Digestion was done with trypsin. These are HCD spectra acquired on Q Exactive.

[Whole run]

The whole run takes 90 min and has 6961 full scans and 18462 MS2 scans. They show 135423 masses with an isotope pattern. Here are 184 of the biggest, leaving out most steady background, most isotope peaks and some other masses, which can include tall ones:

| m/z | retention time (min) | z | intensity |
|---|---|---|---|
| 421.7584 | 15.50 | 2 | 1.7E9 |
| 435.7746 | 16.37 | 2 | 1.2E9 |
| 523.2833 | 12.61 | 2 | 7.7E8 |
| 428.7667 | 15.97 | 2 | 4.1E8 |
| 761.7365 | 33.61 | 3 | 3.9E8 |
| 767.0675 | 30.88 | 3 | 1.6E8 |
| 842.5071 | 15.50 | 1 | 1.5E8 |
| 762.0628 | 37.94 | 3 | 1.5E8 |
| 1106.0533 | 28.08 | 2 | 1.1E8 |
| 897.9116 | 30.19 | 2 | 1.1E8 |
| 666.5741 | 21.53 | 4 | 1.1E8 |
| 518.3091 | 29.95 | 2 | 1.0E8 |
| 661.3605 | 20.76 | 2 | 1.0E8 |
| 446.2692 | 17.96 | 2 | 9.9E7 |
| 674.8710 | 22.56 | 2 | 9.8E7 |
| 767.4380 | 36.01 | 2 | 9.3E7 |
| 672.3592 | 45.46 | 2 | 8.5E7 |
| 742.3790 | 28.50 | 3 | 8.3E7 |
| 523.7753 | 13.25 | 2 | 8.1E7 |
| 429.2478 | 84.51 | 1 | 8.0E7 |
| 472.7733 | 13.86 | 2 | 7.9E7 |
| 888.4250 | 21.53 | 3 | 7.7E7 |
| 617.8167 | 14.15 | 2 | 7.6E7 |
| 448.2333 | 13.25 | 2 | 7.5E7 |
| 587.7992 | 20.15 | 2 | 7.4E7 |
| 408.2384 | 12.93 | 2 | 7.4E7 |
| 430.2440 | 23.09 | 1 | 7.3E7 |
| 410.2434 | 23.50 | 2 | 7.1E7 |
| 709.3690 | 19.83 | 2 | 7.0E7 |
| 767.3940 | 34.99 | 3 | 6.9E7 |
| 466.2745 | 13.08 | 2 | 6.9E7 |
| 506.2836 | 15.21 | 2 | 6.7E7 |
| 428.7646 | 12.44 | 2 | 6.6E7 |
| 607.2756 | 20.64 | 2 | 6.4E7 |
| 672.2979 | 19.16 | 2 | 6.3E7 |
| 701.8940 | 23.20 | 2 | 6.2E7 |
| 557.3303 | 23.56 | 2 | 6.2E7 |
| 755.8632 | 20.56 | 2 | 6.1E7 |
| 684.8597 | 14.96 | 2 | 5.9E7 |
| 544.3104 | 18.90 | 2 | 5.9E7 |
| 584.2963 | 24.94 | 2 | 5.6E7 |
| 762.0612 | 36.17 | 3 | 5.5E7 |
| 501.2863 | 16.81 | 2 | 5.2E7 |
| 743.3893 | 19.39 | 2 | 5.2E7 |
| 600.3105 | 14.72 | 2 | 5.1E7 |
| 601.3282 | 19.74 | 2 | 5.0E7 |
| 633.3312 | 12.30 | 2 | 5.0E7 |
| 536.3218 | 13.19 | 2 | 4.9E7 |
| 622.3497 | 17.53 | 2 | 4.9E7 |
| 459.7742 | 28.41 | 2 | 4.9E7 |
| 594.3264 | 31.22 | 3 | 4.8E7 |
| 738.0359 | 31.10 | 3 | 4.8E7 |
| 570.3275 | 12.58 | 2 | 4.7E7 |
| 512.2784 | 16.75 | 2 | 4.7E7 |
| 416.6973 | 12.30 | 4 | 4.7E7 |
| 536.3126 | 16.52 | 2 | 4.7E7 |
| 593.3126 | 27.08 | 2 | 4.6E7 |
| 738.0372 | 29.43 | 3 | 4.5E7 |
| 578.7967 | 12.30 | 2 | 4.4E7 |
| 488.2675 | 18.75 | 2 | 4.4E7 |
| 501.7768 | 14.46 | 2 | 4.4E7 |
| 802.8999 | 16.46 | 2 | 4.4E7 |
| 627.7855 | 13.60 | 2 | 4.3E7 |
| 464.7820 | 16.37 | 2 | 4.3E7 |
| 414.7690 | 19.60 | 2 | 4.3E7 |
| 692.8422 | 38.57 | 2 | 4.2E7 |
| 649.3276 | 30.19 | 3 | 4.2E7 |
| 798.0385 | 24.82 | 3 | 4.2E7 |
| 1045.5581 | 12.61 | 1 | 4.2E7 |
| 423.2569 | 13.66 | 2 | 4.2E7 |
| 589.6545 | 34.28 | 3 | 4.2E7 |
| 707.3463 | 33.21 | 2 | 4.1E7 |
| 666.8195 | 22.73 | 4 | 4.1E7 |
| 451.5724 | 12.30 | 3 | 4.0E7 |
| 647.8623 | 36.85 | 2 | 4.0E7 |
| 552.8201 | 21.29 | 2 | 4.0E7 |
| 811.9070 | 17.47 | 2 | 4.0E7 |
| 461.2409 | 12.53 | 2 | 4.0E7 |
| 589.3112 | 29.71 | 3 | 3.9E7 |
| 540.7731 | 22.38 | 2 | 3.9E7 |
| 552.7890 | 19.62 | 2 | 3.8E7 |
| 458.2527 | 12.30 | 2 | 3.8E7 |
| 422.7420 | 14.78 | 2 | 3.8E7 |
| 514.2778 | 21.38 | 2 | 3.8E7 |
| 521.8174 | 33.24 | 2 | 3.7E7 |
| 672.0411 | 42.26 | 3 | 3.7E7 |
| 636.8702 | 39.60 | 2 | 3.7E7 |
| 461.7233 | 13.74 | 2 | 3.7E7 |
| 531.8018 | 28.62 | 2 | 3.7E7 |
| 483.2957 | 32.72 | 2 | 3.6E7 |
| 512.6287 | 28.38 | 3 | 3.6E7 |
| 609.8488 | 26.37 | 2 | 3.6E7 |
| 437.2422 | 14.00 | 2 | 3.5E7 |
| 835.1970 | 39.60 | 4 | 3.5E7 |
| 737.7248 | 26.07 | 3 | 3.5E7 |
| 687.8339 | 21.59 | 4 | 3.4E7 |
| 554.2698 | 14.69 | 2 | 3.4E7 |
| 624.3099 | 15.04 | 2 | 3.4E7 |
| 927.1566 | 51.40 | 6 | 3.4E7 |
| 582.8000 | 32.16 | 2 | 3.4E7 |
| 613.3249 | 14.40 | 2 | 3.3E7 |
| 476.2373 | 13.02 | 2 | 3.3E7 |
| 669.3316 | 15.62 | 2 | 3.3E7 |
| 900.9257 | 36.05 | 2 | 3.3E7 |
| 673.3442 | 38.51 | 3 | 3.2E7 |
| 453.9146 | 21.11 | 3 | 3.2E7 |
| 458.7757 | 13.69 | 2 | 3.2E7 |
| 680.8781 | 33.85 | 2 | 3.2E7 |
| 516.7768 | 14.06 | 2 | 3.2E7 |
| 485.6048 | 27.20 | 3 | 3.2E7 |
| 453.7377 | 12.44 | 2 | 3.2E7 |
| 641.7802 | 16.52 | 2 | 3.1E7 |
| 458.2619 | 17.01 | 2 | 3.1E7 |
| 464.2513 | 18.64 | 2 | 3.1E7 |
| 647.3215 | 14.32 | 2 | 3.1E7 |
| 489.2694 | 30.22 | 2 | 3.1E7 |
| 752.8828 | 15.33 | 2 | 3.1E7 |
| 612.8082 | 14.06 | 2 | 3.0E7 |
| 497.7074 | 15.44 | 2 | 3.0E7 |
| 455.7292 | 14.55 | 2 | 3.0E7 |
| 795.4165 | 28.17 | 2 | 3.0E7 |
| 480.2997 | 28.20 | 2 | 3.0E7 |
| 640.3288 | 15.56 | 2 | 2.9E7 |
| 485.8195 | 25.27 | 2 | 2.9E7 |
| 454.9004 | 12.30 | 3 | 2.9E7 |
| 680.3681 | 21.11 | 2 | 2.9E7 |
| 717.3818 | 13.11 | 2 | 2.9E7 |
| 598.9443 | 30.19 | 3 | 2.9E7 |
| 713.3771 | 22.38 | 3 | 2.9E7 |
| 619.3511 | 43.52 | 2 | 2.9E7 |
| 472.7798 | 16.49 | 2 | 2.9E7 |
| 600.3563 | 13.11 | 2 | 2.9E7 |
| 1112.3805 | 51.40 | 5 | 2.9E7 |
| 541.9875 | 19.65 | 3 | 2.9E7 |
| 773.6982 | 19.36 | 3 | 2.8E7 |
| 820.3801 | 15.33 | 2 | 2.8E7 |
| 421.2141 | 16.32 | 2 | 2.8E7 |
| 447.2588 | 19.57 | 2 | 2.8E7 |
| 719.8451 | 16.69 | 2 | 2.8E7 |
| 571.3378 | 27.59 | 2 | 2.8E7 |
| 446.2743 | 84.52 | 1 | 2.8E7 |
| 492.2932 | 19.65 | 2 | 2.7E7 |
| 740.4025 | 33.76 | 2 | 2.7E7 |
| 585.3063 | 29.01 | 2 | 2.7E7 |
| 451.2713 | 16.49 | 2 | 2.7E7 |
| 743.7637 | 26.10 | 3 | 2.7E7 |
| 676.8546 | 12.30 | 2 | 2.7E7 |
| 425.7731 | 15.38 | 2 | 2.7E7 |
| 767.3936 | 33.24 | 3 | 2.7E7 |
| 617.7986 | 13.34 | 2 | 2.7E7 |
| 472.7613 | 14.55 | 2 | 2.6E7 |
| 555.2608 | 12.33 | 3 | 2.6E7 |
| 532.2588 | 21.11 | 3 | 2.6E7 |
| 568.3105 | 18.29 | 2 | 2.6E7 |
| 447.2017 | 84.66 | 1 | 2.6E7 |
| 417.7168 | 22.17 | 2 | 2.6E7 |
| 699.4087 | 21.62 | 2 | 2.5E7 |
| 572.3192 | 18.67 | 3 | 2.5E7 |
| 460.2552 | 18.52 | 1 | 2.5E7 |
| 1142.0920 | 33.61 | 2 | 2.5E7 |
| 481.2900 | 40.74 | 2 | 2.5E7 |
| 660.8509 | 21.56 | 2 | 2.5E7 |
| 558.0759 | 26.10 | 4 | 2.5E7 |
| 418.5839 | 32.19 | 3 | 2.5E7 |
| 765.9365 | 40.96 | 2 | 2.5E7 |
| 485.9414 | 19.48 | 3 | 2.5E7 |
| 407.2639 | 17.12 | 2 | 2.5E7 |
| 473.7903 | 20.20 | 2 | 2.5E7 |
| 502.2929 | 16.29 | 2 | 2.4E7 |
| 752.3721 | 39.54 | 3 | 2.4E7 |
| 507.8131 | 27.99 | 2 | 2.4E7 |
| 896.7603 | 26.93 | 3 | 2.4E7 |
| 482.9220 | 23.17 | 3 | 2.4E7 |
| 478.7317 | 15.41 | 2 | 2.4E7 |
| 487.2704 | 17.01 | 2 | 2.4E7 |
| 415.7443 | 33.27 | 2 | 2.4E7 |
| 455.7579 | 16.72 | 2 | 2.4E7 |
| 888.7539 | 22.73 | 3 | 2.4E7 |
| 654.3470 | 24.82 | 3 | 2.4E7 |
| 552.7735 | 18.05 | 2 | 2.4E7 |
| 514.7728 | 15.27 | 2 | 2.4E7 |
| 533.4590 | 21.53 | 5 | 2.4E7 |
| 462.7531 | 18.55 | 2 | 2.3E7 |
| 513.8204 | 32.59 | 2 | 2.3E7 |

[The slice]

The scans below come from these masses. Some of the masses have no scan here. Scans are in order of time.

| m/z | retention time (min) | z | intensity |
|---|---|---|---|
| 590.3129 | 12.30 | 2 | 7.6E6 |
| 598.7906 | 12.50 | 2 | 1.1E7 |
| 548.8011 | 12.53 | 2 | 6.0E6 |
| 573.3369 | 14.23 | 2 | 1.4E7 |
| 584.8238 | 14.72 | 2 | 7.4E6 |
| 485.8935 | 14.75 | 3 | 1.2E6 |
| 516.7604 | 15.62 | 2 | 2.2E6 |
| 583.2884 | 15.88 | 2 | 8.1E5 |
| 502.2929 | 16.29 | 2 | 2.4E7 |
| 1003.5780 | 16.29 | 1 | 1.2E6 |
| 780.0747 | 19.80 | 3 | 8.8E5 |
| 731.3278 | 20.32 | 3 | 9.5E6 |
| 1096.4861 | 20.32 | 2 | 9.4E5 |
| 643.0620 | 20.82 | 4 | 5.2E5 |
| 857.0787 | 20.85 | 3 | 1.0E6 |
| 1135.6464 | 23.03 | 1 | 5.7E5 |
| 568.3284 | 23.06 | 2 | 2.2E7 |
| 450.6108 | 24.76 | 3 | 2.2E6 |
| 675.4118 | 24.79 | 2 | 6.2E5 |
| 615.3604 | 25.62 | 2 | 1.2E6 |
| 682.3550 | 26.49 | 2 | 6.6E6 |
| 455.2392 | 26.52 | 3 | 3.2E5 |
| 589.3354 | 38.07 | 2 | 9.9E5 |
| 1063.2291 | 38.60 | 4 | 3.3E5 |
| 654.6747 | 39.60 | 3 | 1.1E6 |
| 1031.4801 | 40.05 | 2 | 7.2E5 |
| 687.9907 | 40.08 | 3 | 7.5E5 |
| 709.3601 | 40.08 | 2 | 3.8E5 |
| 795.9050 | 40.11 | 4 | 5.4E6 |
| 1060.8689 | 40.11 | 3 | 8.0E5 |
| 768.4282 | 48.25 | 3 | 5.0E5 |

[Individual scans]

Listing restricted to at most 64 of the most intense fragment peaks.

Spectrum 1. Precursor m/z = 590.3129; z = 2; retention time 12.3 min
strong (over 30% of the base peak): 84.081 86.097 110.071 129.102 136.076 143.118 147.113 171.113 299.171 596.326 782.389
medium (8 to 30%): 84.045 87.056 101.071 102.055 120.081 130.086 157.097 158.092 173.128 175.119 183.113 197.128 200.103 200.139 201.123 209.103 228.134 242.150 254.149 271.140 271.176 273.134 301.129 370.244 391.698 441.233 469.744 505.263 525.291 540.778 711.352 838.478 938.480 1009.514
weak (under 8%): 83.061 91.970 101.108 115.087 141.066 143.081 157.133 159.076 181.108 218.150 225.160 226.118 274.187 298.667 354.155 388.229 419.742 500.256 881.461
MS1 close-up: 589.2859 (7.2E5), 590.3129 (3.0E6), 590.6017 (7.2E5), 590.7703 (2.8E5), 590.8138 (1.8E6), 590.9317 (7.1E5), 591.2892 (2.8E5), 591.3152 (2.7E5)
Leading candidate: VAAGVADAHNVR, fairly high
Labelled peaks:
imm H: 110.07
GV-CO internal: 129.10
b2: 171.11
y7: 782.39
a2: 143.12
y5: 596.33
b4: 299.17
y1: 175.12
y6: 711.35
a4: 271.18
AGV internal: 228.13
y9: 938.48
y7++: 391.70
y10++: 505.26
y10: 1009.51
y9++: 469.74
AH internal: 209.10
AAG internal: 200.10
imm N: 87.06
y4: 525.29
b3: 242.15
GV internal: 157.10
y8++: 441.23
y11++: 540.78
y1-NH3: 158.09
y8: 881.46
y3: 388.23
AA internal: 143.08
y2: 274.19
AA-CO internal: 115.09
AH-CO internal: 181.11

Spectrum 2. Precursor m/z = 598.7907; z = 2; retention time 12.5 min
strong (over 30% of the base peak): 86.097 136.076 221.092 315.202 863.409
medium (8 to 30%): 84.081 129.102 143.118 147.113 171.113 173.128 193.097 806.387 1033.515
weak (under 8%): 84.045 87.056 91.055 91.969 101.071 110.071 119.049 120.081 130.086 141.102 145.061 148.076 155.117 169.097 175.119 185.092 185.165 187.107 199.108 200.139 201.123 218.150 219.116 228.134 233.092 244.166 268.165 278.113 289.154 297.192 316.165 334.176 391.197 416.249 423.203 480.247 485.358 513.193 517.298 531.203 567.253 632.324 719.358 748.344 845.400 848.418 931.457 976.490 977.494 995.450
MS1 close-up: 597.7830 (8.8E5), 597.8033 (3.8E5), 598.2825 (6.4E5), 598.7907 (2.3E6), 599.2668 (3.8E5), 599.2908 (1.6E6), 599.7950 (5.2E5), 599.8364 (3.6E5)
Leading candidate: YGLGSSDTTPAK, fairly high
Labelled peaks:
imm Y: 136.08
imm L/I: 86.10
y3: 315.20
b2: 221.09
y9: 863.41
y1: 147.11
y1-H2O: 129.10
a2: 193.10
GL-CO internal: 143.12
y8: 806.39
GL internal: 171.11
imm K-NH3: 84.08
y11: 1033.52
y7: 719.36
y5: 517.30
y1-NH3: 130.09
y2: 218.15
PA internal: 169.10
y4: 416.25
y2-NH3: 201.12
y9-H2O: 845.40
y6: 632.32
y3-H2O: 297.19
GLG internal: 228.13
b3: 334.18
y2-H2O: 200.14
y10 13C: 977.49
TP internal: 199.11
PA-CO internal: 141.10
y10: 976.49
b4: 391.20
y9-H2O++: 423.20
b3-H2O: 316.17
GS internal: 145.06

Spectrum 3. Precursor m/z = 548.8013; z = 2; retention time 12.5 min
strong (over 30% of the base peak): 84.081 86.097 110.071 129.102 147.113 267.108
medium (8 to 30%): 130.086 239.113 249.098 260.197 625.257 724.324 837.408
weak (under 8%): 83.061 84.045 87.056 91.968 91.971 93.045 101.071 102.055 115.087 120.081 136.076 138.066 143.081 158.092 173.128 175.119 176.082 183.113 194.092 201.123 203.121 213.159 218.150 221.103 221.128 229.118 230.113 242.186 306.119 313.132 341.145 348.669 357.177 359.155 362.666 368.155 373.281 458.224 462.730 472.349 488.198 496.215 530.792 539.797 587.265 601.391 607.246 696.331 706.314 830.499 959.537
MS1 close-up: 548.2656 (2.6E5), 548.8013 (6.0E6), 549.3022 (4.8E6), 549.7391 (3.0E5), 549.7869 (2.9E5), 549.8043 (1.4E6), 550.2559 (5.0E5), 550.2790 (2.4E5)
Leading candidate: HETQEVLLK, fairly high
Labelled peaks:
imm H: 110.07
imm L/I: 86.10
y1: 147.11
y1-H2O: 129.10
imm K-NH3: 84.08
b2: 267.11
y1-NH3: 130.09
y2: 260.20
b5: 625.26
b6: 724.32
a2: 239.11
b2-H2O: 249.10
b7: 837.41
y7: 830.50
y3: 373.28
precursor-H2O++: 539.80
imm Q: 101.07
ETQ internal: 359.16
y8: 959.54
imm E: 102.06
TQ internal: 230.11
b4: 496.22
imm E-H2O: 84.05
b5++: 313.13
EV-CO internal: 201.12
y5: 601.39
y2-H2O: 242.19
b5-H2O: 607.25
y4: 472.35
ETQ-H2O internal: 341.15
b6-H2O: 706.31
ETQE internal: 488.20
b6++: 362.67
b3: 368.16
a6: 696.33
EV internal: 229.12
VL internal: 213.16
TQEV internal: 458.22
QEV internal: 357.18

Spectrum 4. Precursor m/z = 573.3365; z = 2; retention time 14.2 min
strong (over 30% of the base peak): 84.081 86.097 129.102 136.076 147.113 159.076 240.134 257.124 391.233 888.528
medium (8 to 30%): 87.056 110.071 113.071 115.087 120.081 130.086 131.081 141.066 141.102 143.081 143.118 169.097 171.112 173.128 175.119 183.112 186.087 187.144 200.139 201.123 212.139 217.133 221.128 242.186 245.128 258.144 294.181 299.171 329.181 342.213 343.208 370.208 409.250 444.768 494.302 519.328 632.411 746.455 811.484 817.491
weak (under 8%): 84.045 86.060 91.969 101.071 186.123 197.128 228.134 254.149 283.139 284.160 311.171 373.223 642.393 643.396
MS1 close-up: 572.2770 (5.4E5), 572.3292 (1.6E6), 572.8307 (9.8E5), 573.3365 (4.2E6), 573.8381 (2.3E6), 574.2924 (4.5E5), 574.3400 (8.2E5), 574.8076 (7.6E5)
Leading candidate: GTVAANIKPFK, low; alternatively GTVAANLKPFK, low
These differ only by I and L, which have the same mass.
Labelled peaks (best match):
b3-H2O: 240.13
y1-H2O: 129.10
y3: 391.23
imm L/I: 86.10
y1: 147.11
AAN internal: 257.12
imm K-NH3: 84.08
b2: 159.08
y8: 888.53
VA internal: 171.11
a2: 131.08
y7: 817.49
AN internal: 186.09
b3: 258.14
y4: 519.33
y1-NH3: 130.09
y8++: 444.77
VA-CO internal: 143.12
AANI internal: 370.21
y6: 746.46
b2-H2O: 141.07
imm N: 87.06
TV-CO internal: 173.13
TV internal: 201.12
y2: 294.18
PF-CO internal: 217.13
imm F: 120.08
IK internal: 242.19
NI-CO internal: 200.14
AA internal: 143.08
PF internal: 245.13
ANI internal: 299.17
b4: 329.18
y7++: 409.25
y9++: 494.30
TV-H2O internal: 183.11
y5: 632.41
AA-CO internal: 115.09
b4-H2O: 311.17
y3-H2O: 373.22
NI internal: 228.13

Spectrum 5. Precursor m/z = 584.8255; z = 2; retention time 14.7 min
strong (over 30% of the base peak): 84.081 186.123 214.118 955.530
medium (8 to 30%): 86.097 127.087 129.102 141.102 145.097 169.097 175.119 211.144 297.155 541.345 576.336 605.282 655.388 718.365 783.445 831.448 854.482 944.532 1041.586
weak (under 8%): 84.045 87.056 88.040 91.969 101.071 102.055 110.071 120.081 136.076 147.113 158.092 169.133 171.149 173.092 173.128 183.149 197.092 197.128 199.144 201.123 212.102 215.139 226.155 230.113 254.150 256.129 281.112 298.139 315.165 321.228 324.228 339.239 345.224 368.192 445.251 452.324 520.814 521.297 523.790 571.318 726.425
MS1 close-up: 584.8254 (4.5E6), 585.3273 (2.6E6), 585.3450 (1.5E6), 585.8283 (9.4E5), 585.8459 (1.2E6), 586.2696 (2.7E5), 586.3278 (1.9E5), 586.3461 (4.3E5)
Leading candidate: NVTAGANPVGIR, high
Labelled peaks:
a2: 186.12
b2: 214.12
y10: 955.53
y8: 783.45
y9: 854.48
y5: 541.35
y1: 175.12
imm L/I: 86.10
b3-H2O: 297.16
TA-CO internal: 145.10
y6: 655.39
TA internal: 173.09
b3: 315.17
y3: 345.22
a1: 87.06
y7: 726.43
PV-CO internal: 169.13
TAG internal: 230.11
b4-H2O: 368.19
PVG internal: 254.15
VT internal: 201.12
y1-NH3: 158.09
b2-NH3: 197.09
PV internal: 197.13
VT-CO internal: 173.13
b3-NH3: 298.14
NP internal: 212.10

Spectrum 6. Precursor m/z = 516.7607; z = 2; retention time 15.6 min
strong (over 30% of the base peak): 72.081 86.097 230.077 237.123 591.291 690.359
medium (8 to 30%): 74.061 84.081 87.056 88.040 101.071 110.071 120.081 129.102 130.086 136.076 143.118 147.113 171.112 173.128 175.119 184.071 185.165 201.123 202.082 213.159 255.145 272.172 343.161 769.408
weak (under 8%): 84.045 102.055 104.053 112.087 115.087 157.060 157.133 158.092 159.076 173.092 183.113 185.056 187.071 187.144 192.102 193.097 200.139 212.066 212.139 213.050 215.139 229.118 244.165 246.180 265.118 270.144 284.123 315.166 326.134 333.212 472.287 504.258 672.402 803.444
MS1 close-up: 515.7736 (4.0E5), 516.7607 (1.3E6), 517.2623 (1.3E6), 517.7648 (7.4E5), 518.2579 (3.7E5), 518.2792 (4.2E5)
Leading candidate: NDIVSTMPR, high
Labelled peaks:
imm L/I: 86.10
b2: 230.08
imm V: 72.08
y5: 591.29
y6: 690.36
b3: 343.16
y2-NH3: 255.15
a2: 202.08
imm D: 88.04
IV-CO internal: 185.17
DI-CO internal: 201.12
imm T: 74.06
a1: 87.06
y1: 175.12
y2: 272.17
IV internal: 213.16
y7: 803.44
imm M: 104.05
b2-H2O: 212.07
b3-NH3: 326.13
y4: 504.26
y1-NH3: 158.09
DI internal: 229.12
b2-NH3: 213.05
a3: 315.17
imm R-NH3: 112.09

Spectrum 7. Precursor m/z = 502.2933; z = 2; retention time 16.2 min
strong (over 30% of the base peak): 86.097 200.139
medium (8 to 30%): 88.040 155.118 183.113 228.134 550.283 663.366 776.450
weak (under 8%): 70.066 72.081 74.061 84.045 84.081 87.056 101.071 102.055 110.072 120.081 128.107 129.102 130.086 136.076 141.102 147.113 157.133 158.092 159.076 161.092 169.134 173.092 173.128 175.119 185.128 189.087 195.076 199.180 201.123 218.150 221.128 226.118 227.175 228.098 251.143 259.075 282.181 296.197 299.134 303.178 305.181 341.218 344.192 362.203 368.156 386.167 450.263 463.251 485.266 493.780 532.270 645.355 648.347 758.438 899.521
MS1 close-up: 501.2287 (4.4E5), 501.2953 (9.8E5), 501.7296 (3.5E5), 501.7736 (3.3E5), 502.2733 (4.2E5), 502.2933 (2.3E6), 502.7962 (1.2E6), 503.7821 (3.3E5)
Leading candidate: NILLSTGSAK, high
Labelled peaks:
a2: 200.14
imm L/I: 86.10
b2: 228.13
y8: 776.45
y6: 550.28
y7: 663.37
y1-H2O: 129.10
b3: 341.22
IL-CO internal: 199.18
y5: 463.25
y1: 147.11
y4: 362.20
imm K-NH3: 84.08
y2: 218.15
a1: 87.06
y3: 305.18
y1-NH3: 130.09
y2-NH3: 201.12
IL internal: 227.18
y6-H2O: 532.27
imm T: 74.06
TG internal: 159.08
ST-CO internal: 161.09
y7-H2O: 645.36
y4-H2O: 344.19
precursor-NH3++: 493.78
ST internal: 189.09
y8-H2O: 758.44

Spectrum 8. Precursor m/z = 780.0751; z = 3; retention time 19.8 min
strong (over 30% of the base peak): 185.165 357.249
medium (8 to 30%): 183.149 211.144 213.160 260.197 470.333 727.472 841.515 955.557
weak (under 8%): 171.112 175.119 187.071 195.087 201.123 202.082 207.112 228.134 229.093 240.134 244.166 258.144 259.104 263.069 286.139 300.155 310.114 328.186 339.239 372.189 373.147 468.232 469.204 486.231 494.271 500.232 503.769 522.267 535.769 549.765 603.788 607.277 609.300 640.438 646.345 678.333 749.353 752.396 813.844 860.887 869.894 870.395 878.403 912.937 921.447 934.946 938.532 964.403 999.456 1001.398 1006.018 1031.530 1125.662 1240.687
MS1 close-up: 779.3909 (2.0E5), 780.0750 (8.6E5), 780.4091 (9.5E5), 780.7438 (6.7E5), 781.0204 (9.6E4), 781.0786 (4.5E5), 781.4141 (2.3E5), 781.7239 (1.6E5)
Leading candidate: IVDGHSKDM[Oxidation]VDGLNNSGIIPIK, high
Labelled peaks:
y3: 357.25
a2: 185.17
IP-CO internal: 183.15
IP internal: 211.14
b2: 213.16
y9: 955.56
y4: 470.33
y2: 260.20
y8: 841.52
y7: 727.47
y11: 1125.66
y6: 640.44
y12: 1240.69
a5: 494.27
b17++: 878.40
b11++: 607.28
b5: 522.27
NN internal: 229.09
SGI internal: 258.14
DGH internal: 310.11
y3-H2O: 339.24
NSGI internal: 372.19
b10++: 549.77
b9++: 500.23
GL internal: 171.11
NSG internal: 259.10
y9-NH3: 938.53
b17-NH3++ 13C: 870.40
b6: 609.30
b3: 328.19
NNSG internal: 373.15
GH internal: 195.09
NS internal: 202.08
b9: 999.46
b14++: 749.35
b17-NH3++: 869.89
DM[Oxidation] internal: 263.07
LN internal: 228.13
b18++: 934.95
DGL internal: 286.14
SGI-H2O internal: 240.13
y19++: 1006.02

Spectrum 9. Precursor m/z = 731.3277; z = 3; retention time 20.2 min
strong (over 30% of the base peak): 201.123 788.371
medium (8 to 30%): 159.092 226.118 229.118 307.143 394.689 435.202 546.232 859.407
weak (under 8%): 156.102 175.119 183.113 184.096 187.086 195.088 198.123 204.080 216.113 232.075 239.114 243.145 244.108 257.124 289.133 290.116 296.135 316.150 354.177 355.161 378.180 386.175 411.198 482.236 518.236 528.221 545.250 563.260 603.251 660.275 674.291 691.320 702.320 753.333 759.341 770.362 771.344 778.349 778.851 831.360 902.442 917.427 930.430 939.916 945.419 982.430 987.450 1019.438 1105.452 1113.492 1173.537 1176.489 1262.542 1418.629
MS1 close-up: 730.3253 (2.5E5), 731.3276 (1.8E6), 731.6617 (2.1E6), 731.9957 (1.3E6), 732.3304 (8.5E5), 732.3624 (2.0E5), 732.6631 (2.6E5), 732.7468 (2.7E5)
Leading candidate: DISGYTHGVGWC[Carbamidomethyl]APQQGAC[Carbamidomethyl]K, high
Labelled peaks:
a2: 201.12
y7: 788.37
b2: 229.12
y7++: 394.69
y4: 435.20
imm W: 159.09
y8: 859.41
y2: 307.14
y5-NH3: 546.23
PQ internal: 226.12
y5: 563.26
PQQ internal: 354.18
y18++: 982.43
b9: 930.43
y9: 1019.44
y11: 1262.54
b10: 987.45
TH internal: 239.11
C[Carbamidomethyl]A-CO internal: 204.08
y3: 378.18
HG internal: 195.09
PQQGA internal: 482.24
GW internal: 244.11
y13: 1418.63
b3: 316.15
y6: 691.32
y6-NH3: 674.29
QQ internal: 257.12
GW-CO internal: 216.11
y14++ 13C: 778.85
y7-NH3: 771.34
C[Carbamidomethyl]A internal: 232.08
y7-NH3++: 386.18
y2-H2O: 289.13
b8: 831.36
b11: 1173.54
y14++: 778.35
PQ-CO internal: 198.12
THG internal: 296.14
y2-NH3: 290.12
a9: 902.44
PQQG internal: 411.20
b4-H2O: 355.16

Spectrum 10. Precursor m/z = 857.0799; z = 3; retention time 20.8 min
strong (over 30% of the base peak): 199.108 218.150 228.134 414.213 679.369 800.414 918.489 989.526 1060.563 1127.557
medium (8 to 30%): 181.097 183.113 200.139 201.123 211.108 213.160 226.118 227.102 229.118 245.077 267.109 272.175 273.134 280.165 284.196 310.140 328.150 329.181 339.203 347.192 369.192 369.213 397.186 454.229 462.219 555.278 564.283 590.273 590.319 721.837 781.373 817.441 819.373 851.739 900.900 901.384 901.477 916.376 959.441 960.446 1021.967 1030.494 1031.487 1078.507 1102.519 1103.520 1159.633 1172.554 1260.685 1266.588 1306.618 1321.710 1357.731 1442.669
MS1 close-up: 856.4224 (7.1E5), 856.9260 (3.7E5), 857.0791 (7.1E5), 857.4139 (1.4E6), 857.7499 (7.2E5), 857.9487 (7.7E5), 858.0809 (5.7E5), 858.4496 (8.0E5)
Leading candidate: LNWLNKYDEEHPETPIQDEAK, high
Labelled peaks:
y10: 1127.56
b2: 228.13
b3: 414.21
y2: 218.15
y7: 800.41
TP internal: 199.11
y3-H2O: 329.18
PE internal: 227.10
y3: 347.19
y17++: 1021.97
PET internal: 328.15
b2-NH3: 211.11
y4: 462.22
y10++: 564.28
PIQD internal: 454.23
y15++: 900.90
TP-H2O internal: 181.10
y2-NH3: 201.12
DE internal: 245.08
y10-H2O++: 555.28
a2: 200.14
y18++: 1078.51
y5: 590.27
y19+++: 781.37
b11: 1442.67
b11++: 721.84
PIQ internal: 339.20
b3-NH3: 397.19
EH internal: 267.11
PET-H2O internal: 310.14
y14++: 819.37

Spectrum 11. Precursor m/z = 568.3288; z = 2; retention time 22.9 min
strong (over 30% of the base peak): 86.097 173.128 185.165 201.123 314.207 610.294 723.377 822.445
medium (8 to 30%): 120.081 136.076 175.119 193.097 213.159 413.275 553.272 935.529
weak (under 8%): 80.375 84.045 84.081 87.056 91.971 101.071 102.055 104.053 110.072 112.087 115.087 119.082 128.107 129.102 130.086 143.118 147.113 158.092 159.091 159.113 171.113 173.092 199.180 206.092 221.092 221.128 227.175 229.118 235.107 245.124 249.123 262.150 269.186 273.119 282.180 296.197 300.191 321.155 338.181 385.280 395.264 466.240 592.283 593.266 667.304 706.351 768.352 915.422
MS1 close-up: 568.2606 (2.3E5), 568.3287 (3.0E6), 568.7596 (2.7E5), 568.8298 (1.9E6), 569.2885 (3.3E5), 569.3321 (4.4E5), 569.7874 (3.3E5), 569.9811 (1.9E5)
Leading candidate: SIIVLGSGAYR, high
Labelled peaks:
imm L/I: 86.10
b2: 201.12
a2: 173.13
y6: 610.29
b3: 314.21
y7: 723.38
y8: 822.45
IV-CO internal: 185.17
IV internal: 213.16
imm Y: 136.08
y1: 175.12
y9: 935.53
b4: 413.28
y5: 553.27
b3-H2O: 296.20
y2-NH3: 321.16
y4: 466.24
b4-H2O: 395.26
y1-NH3: 158.09
a4: 385.28
y6-NH3: 593.27
GSGA internal: 273.12
II internal: 227.18
y6-H2O: 592.28
imm R-NH3: 112.09
y7-NH3: 706.35
LG-CO internal: 143.12
AY internal: 235.11
y2: 338.18
II-CO internal: 199.18
LG internal: 171.11

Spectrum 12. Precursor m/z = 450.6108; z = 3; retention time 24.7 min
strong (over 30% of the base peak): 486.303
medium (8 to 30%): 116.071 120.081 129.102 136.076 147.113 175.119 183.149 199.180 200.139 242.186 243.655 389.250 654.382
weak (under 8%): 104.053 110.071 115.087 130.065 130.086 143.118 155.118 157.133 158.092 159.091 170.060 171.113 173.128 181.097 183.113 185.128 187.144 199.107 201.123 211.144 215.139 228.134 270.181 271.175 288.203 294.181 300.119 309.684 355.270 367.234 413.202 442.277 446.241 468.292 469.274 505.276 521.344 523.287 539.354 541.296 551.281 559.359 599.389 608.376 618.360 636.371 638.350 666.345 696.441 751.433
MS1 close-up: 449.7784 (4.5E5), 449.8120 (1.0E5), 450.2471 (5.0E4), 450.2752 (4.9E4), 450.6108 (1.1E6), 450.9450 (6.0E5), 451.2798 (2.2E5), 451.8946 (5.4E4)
Leading candidate: IKLPSDPIPTLR, high
Labelled peaks:
y4: 486.30
y1: 175.12
y4++: 243.66
LP-CO internal: 183.15
b6: 654.38
y3: 389.25
b2: 242.19
PSD internal: 300.12
y4-H2O: 468.29
LPSD internal: 413.20
b3: 355.27
TL internal: 215.14
y4-NH3: 469.27
TL-CO internal: 187.14
b5++: 270.18
b7: 751.43
y2-NH3: 271.18
PT internal: 199.11
PT-CO internal: 171.11
b5-H2O: 521.34
PT-H2O internal: 181.10
y2: 288.20
y1-NH3: 158.09
y6: 696.44
LP internal: 211.14
b6-H2O: 636.37
y5: 599.39
b5: 539.35

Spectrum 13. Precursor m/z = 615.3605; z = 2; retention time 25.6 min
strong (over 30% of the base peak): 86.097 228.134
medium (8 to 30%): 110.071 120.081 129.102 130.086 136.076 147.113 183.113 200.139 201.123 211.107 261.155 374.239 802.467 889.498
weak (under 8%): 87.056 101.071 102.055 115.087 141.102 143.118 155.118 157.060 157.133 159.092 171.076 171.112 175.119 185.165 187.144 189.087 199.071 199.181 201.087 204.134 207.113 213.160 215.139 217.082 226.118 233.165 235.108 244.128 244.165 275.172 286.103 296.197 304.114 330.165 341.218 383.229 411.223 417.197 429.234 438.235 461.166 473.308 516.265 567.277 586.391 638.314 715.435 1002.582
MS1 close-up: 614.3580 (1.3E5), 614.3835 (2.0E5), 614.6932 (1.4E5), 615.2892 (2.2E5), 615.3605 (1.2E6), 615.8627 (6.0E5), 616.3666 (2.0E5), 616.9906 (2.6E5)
Leading candidate: LNLSSEIVLNK, high
Labelled peaks:
imm L/I: 86.10
b2: 228.13
y1-H2O: 129.10
LS-H2O internal: 183.11
a2: 200.14
b2-NH3: 211.11
y1: 147.11
y2: 261.16
y8: 889.50
y3: 374.24
LS internal: 201.12
y1-NH3: 130.09
y7: 802.47
imm E: 102.06
y4: 473.31
LSSE internal: 417.20
SEI internal: 330.17
y9: 1002.58
SE internal: 217.08
SSE internal: 304.11
b3: 341.22
imm N: 87.06
SSE-H2O internal: 286.10
y2-NH3: 244.13
IV-CO internal: 185.17
y5: 586.39
SEIV internal: 429.23
SE-H2O internal: 199.07
SE-CO internal: 189.09
IV internal: 213.16
b4-NH3: 411.22
y6: 715.44

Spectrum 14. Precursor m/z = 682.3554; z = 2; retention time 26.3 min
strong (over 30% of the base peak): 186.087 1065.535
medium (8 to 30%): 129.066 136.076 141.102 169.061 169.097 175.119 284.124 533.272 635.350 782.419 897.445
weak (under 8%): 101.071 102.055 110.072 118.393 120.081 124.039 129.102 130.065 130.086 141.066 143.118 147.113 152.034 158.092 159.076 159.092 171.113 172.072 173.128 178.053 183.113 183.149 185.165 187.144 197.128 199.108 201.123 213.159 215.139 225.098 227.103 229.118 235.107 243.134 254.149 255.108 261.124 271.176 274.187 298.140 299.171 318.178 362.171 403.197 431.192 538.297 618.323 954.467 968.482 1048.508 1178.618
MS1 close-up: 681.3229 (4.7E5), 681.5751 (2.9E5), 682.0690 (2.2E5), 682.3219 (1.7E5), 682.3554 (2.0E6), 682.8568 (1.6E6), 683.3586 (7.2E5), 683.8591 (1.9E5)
Leading candidate: GQIPADFPYTVR, high
Labelled peaks:
b2: 186.09
y9: 1065.54
b2-NH3: 169.06
y6: 782.42
y5: 635.35
PAD internal: 284.12
PA-CO internal: 141.10
PA internal: 169.10
y9++: 533.27
y7: 897.45
y1: 175.12
imm Y: 136.08
imm F: 120.08
y8: 968.48
TV internal: 201.12
b3: 299.17
PADF internal: 431.19
a2: 158.09
TV-CO internal: 173.13
imm Q: 101.07
y10: 1178.62
PY internal: 261.12
TV-H2O internal: 183.11
y9-NH3: 1048.51
y2: 274.19
y5-NH3: 618.32
y4: 538.30
a3: 271.18
PYT internal: 362.17

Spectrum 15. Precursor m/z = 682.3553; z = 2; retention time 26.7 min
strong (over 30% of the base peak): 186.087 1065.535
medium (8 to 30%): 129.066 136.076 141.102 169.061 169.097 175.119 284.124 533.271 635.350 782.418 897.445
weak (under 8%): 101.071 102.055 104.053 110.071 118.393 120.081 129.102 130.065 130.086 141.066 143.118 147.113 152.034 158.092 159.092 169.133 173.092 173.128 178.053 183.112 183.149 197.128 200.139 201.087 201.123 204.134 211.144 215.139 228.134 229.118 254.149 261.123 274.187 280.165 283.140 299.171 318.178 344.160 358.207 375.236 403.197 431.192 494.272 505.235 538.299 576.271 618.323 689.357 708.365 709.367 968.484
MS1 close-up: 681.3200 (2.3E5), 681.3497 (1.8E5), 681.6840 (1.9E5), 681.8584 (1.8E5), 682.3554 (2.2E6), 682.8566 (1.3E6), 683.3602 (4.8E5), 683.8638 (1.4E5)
Same precursor as scan 14 and at about the same time. Shared peaks include scan 14's y2, y4, y5, y6, y7, y8, y9 and y9++.
Leading candidate: GQIPADFPYTVR, high
Labelled peaks:
b2: 186.09
y9: 1065.54
b2-NH3: 169.06
y6: 782.42
y5: 635.35
PAD internal: 284.12
y9++: 533.27
imm Y: 136.08
y1: 175.12
PA-CO internal: 141.10
PA internal: 169.10
y7: 897.45
imm F: 120.08
y8: 968.48
b3: 299.17
a2: 158.09
TV internal: 201.12
PADF internal: 431.19
y5-NH3: 618.32
y2: 274.19
TV-H2O internal: 183.11
PY internal: 261.12
imm Q: 101.07
IP-CO internal: 183.15
y3: 375.24
y4: 538.30
TV-CO internal: 173.13
IP internal: 211.14
y3-NH3: 358.21

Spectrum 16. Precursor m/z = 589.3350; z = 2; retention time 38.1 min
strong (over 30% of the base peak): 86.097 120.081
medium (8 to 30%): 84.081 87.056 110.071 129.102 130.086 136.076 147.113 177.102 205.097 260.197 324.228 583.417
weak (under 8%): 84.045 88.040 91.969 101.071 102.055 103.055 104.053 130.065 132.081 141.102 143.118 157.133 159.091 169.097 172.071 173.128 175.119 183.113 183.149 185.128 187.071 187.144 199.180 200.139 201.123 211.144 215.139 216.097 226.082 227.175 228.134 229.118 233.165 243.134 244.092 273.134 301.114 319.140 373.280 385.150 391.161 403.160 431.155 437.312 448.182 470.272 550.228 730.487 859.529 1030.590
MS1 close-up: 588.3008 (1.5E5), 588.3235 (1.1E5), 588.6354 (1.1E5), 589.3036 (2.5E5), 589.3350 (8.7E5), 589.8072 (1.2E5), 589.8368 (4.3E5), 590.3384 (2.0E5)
Leading candidate: FGNEFPLLIK, high
Labelled peaks:
imm F: 120.08
imm L/I: 86.10
y1: 147.11
y5: 583.42
y1-H2O: 129.10
PLL internal: 324.23
imm K-NH3: 84.08
imm N: 87.06
y1-NH3: 130.09
b2: 205.10
a2: 177.10
y2: 260.20
PL internal: 211.14
y6: 730.49
imm E-H2O: 84.05
imm E: 102.06
y3: 373.28
b3: 319.14
LL-CO internal: 199.18
PL-CO internal: 183.15
NE internal: 244.09
PLLI internal: 437.31
NE-CO internal: 216.10
GN internal: 172.07
LL internal: 227.18
y9: 1030.59
NE-H2O internal: 226.08
GNE internal: 301.11
b4-NH3: 431.16
y7: 859.53
b4: 448.18
NEF internal: 391.16

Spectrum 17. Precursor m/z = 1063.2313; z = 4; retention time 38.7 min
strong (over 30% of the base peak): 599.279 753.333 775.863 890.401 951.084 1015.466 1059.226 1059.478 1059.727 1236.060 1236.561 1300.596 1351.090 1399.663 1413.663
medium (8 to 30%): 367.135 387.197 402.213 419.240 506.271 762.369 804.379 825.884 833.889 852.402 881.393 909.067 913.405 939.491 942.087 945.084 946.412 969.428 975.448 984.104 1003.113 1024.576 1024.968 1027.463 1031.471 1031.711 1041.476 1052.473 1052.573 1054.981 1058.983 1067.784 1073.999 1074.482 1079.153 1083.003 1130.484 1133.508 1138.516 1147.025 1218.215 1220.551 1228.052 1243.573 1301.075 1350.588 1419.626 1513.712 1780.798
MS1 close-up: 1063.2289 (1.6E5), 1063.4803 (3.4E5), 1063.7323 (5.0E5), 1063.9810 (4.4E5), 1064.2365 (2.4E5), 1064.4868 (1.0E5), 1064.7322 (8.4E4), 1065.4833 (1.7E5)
Leading candidate: ETRP[Oxidation]NLGLGIC[Carbamidomethyl]GEHGGDPTSVEFC[Carbamidomethyl]HNVGLDYVSC[Carbamidomethyl]SPFR, very low
Labelled peaks:
y11: 1300.60
b17++: 890.40
precursor-NH3++++ 13C2: 1059.48
precursor-NH3++++ 13C3: 1059.73
y8: 1015.47
precursor-NH3++++ 13C: 1059.23
y21++ 13C: 1236.56
b14++: 775.86
y12: 1399.66
b13: 1413.66
y6: 753.33
b26+++: 951.08
y24++ 13C: 1351.09
y21++: 1236.06
precursor-NH3++++: 1058.98
b22++: 1147.03
y13: 1513.71
y9: 1130.48
b17-H2O++: 881.39
y14++: 825.88
y7: 852.40
b27+++: 984.10
b15++: 804.38
y10: 1243.57
y25+++: 946.41
HGGD internal: 367.14
y3-NH3: 402.21
y3: 419.24
y4: 506.27
b23++: 1220.55
b22-NH3++: 1138.52
b3: 387.20
y24++: 1350.59
b21-NH3++: 1074.00
b30+++: 1079.15
b31+++: 1133.51
b28+++: 1003.11

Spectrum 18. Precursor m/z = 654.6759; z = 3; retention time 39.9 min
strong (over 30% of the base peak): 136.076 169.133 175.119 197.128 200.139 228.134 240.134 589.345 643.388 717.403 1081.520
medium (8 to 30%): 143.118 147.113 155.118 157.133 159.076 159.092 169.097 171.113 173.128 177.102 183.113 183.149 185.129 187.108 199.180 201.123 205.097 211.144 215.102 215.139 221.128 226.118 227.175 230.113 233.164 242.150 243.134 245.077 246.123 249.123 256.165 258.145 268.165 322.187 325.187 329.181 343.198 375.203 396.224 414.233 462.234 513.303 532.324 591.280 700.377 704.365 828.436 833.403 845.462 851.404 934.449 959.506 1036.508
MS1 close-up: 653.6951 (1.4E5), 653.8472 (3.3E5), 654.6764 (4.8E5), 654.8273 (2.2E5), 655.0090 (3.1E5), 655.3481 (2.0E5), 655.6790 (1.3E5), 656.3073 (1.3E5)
Leading candidate: VSAALAVDEFNQQGPLFR, high
Labelled peaks:
y5: 589.35
y1: 175.12
y6: 717.40
b3-H2O: 240.13
SAA internal: 230.11
y4: 532.32
y2: 322.19
b2-H2O: 169.10
b3: 258.15
QGPL internal: 396.22
AAL internal: 256.17
y8: 959.51
SAAL internal: 343.20
b2: 187.11
b6: 513.30
b4: 329.18
y7: 845.46
GPL internal: 268.17
y7-NH3: 828.44
y6-NH3: 700.38

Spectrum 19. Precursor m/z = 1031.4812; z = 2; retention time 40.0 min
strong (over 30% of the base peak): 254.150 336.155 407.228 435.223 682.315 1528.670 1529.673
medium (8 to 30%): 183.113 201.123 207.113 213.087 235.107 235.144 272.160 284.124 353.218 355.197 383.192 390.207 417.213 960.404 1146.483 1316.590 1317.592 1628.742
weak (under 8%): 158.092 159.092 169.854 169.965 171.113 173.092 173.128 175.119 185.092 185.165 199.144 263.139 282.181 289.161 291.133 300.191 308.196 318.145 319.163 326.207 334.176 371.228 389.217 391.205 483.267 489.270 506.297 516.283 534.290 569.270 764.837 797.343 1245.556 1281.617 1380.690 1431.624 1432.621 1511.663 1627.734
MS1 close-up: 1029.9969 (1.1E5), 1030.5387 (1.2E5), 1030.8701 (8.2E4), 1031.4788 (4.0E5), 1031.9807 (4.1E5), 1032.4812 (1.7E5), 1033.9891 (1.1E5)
Leading candidate: VTAYVPDAVWYDYETGGR, high
Labelled peaks:
y13 13C: 1529.67
y13: 1528.67
b3-H2O: 254.15
TAY internal: 336.16
a4: 407.23
b4: 435.22
y6: 682.32
b2-H2O: 183.11
y9: 1146.48
PDA internal: 284.12
b3: 272.16
y11 13C: 1317.59
y11: 1316.59
AY internal: 235.11
y4: 390.21
y8: 960.40
b2: 201.12
VPDA internal: 383.19
PD internal: 213.09
b4-H2O: 417.21
AY-CO internal: 207.11
y14 13C: 1628.74
YV-CO internal: 235.14
y10: 1245.56
YV internal: 263.14
y7: 797.34
y1: 175.12
AYV internal: 334.18
y14: 1627.73
b5: 534.29
a2: 173.13
TA internal: 173.09
TAY-H2O internal: 318.15
imm W: 159.09
y12 13C: 1432.62
a5: 506.30
y13++: 764.84
PD-CO internal: 185.09
y12: 1431.62
y3: 289.16
b5-H2O: 516.28
PDAVW internal: 569.27
AV internal: 171.11
y1-NH3: 158.09

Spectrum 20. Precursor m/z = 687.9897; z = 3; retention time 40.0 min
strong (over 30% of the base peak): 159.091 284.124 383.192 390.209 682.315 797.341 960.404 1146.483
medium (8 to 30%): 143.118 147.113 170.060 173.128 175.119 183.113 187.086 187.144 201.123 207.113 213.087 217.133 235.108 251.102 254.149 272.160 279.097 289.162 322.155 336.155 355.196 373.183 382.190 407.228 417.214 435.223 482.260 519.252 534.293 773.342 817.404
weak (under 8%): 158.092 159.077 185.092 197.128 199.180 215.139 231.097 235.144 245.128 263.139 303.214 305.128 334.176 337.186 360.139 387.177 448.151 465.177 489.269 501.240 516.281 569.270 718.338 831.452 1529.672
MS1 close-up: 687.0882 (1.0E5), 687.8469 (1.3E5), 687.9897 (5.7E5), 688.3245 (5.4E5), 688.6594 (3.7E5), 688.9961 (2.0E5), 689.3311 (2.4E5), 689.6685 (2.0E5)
Same neutral mass as scan 19, in a different charge state and at about the same time. The peaks in common include that scan's b5, y1, y3, y4, y6, y7, y8 and y9.
Leading candidate: VTAYVPDAVWYDYETGGR, high
Labelled peaks:
imm W: 159.09
y6: 682.32
y7: 797.34
y8: 960.40
PDA internal: 284.12
y4: 390.21
y9: 1146.48
VPDA internal: 383.19
PD internal: 213.09
b4: 435.22
b3-H2O: 254.15
y5: 519.25
b2-H2O: 183.11
TAY internal: 336.16
y1: 175.12
b2: 201.12
a2: 173.13
a4: 407.23
AY internal: 235.11
y3: 289.16
AY-CO internal: 207.11
b5: 534.29
YD-CO internal: 251.10
b8: 817.40
YD internal: 279.10
b3: 272.16
b4-H2O: 417.21
y4-NH3: 373.18
y1-NH3: 158.09
YV-CO internal: 235.14
b5-H2O: 516.28
PD-CO internal: 185.09
y5-H2O: 501.24
YV internal: 263.14
PDAVW internal: 569.27
AYV internal: 334.18
VP internal: 197.13
ET internal: 231.10
TG internal: 159.08
WYD internal: 465.18

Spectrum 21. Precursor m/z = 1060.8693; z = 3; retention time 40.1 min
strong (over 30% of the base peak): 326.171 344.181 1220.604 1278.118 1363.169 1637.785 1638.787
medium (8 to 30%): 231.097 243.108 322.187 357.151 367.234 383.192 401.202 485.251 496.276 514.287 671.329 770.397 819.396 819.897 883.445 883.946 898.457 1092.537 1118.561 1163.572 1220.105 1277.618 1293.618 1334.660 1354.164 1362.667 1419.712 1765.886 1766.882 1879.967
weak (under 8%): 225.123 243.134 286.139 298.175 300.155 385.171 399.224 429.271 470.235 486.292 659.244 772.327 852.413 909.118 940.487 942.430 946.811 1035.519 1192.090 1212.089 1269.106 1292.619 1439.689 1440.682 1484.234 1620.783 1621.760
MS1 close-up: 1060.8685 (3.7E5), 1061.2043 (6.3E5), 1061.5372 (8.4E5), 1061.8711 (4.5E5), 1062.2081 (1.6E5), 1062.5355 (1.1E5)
Leading candidate: LTEIGIDGFNNQLKPTFEAGHQVWYFR, high
Labelled peaks:
y13 13C: 1638.79
b3-H2O: 326.17
y13: 1637.79
b3: 344.18
y20++ 13C: 1220.60
y13++ 13C: 819.90
y14 13C: 1766.88
y4: 671.33
y9: 1163.57
TE internal: 231.10
y6: 898.46
y14++ 13C: 883.95
y13++: 819.40
y5: 770.40
y8: 1092.54
y23++: 1362.67
y20++: 1220.11
TEIG internal: 401.20
NNQ internal: 357.15
b5: 514.29
y21++: 1277.62
y3: 485.25
b5-H2O: 496.28
y14: 1765.89
y23-NH3++: 1354.16
y14++: 883.45
y10 13C: 1293.62
NQ internal: 243.11
y2: 322.19
IGID internal: 399.22
GID internal: 286.14
y7: 1035.52
y11 13C: 1440.68
EIG internal: 300.16
y10: 1292.62
NNQL internal: 470.24
y21-NH3++: 1269.11
EI-H2O internal: 225.12
y11: 1439.69
EI internal: 243.13
a5: 486.29

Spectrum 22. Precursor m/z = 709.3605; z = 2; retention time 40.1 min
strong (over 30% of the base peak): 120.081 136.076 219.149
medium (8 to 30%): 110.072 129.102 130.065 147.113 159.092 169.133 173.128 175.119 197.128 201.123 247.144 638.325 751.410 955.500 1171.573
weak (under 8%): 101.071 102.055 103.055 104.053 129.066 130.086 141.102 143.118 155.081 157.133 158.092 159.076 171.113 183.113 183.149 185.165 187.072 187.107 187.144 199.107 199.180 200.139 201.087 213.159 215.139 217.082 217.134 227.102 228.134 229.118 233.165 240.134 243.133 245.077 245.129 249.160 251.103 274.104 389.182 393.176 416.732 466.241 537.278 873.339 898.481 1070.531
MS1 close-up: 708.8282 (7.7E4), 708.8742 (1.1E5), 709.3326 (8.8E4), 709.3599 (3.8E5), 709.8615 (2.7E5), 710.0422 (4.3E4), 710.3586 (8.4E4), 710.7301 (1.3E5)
Leading candidate: FVTDGFLTASGFR, high
Labelled peaks:
imm F: 120.08
a2: 219.15
VT-CO internal: 173.13
y11: 1171.57
y1: 175.12
VT internal: 201.12
b2: 247.14
y6: 638.33
y7: 751.41
y9: 955.50
LT-H2O internal: 197.13
LT internal: 215.14
TD internal: 217.08
y10: 1070.53
TDG internal: 274.10
y1-NH3: 158.09
y5: 537.28
LT-CO internal: 187.14
VT-H2O internal: 183.11
AS internal: 159.08
y4: 466.24
y8: 898.48

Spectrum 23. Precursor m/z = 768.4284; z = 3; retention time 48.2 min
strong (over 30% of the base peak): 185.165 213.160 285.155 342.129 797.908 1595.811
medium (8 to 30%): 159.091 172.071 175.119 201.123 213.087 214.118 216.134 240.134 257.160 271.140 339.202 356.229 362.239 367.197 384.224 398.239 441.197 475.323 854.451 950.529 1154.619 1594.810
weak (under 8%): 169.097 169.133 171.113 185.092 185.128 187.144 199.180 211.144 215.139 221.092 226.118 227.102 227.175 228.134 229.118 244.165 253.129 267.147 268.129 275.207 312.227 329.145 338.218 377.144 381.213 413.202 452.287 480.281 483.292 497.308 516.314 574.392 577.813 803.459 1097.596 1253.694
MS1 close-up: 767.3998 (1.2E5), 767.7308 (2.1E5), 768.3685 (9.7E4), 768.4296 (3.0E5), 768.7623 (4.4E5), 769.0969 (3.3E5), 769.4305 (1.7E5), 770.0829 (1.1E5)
Leading candidate: VIVNGIIPDEVGFFNDVISKK, high
Labelled peaks:
a2: 185.17
b2: 213.16
NGI internal: 285.16
PDE internal: 342.13
y14++: 797.91
y14 13C: 1595.81
VNG internal: 271.14
y14: 1594.81
y10: 1154.62
PD internal: 213.09
IVNG internal: 384.22
VN internal: 214.12
NG internal: 172.07
y3: 362.24
y15++: 854.45
PDEV internal: 441.20
IS internal: 201.12
y8: 950.53
SK internal: 216.13
y4: 475.32
NGII internal: 398.24
EV internal: 229.12
PD-CO internal: 185.09
y5: 574.39
y7: 803.46
II-CO internal: 199.18
y11: 1253.69
GI internal: 171.11
FND internal: 377.14
b3: 312.23
b5: 483.29
y2: 275.21
NDV internal: 329.15
y9: 1097.60
IP internal: 211.14
II internal: 227.18
y10++: 577.81

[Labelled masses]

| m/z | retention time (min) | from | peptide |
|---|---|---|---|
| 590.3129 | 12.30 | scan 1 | VAAGVADAHNVR |
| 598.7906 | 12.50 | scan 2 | YGLGSSDTTPAK |
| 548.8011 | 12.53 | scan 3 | HETQEVLLK |
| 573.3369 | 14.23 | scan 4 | GTVAANIKPFK (I or L uncertain) |
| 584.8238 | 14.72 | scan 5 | NVTAGANPVGIR |
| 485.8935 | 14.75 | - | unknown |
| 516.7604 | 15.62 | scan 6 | NDIVSTMPR |
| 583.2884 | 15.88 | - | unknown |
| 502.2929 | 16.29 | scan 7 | NILLSTGSAK |
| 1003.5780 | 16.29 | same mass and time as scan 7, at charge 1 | NILLSTGSAK |
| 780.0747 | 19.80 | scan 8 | IVDGHSKDM[Oxidation]VDGLNNSGIIPIK |
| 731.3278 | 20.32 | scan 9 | DISGYTHGVGWC[Carbamidomethyl]APQQGAC[Carbamidomethyl]K |
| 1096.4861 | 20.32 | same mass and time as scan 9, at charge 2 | DISGYTHGVGWC[Carbamidomethyl]APQQGAC[Carbamidomethyl]K |
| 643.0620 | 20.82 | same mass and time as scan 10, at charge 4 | LNWLNKYDEEHPETPIQDEAK |
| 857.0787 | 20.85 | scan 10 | LNWLNKYDEEHPETPIQDEAK |
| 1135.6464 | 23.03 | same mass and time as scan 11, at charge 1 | SIIVLGSGAYR |
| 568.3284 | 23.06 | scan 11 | SIIVLGSGAYR |
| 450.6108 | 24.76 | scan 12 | IKLPSDPIPTLR |
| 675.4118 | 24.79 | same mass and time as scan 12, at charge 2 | IKLPSDPIPTLR |
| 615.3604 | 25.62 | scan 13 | LNLSSEIVLNK |
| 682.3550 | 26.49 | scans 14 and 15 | GQIPADFPYTVR |
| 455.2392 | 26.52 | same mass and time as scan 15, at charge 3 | GQIPADFPYTVR |
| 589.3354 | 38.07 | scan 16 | FGNEFPLLIK |
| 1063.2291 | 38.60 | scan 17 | ETRP[Oxidation]NLGLGIC[Carbamidomethyl]GEHGGDPTSVEFC[Carbamidomethyl]HNVGLDYVSC[Carbamidomethyl]SPFR (only a guess) |
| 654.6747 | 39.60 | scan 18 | VSAALAVDEFNQQGPLFR |
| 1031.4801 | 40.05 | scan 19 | VTAYVPDAVWYDYETGGR |
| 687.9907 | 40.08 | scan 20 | VTAYVPDAVWYDYETGGR |
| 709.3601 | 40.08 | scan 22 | FVTDGFLTASGFR |
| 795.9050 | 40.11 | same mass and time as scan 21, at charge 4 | LTEIGIDGFNNQLKPTFEAGHQVWYFR |
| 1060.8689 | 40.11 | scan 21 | LTEIGIDGFNNQLKPTFEAGHQVWYFR |
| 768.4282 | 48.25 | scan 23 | VIVNGIIPDEVGFFNDVISKK |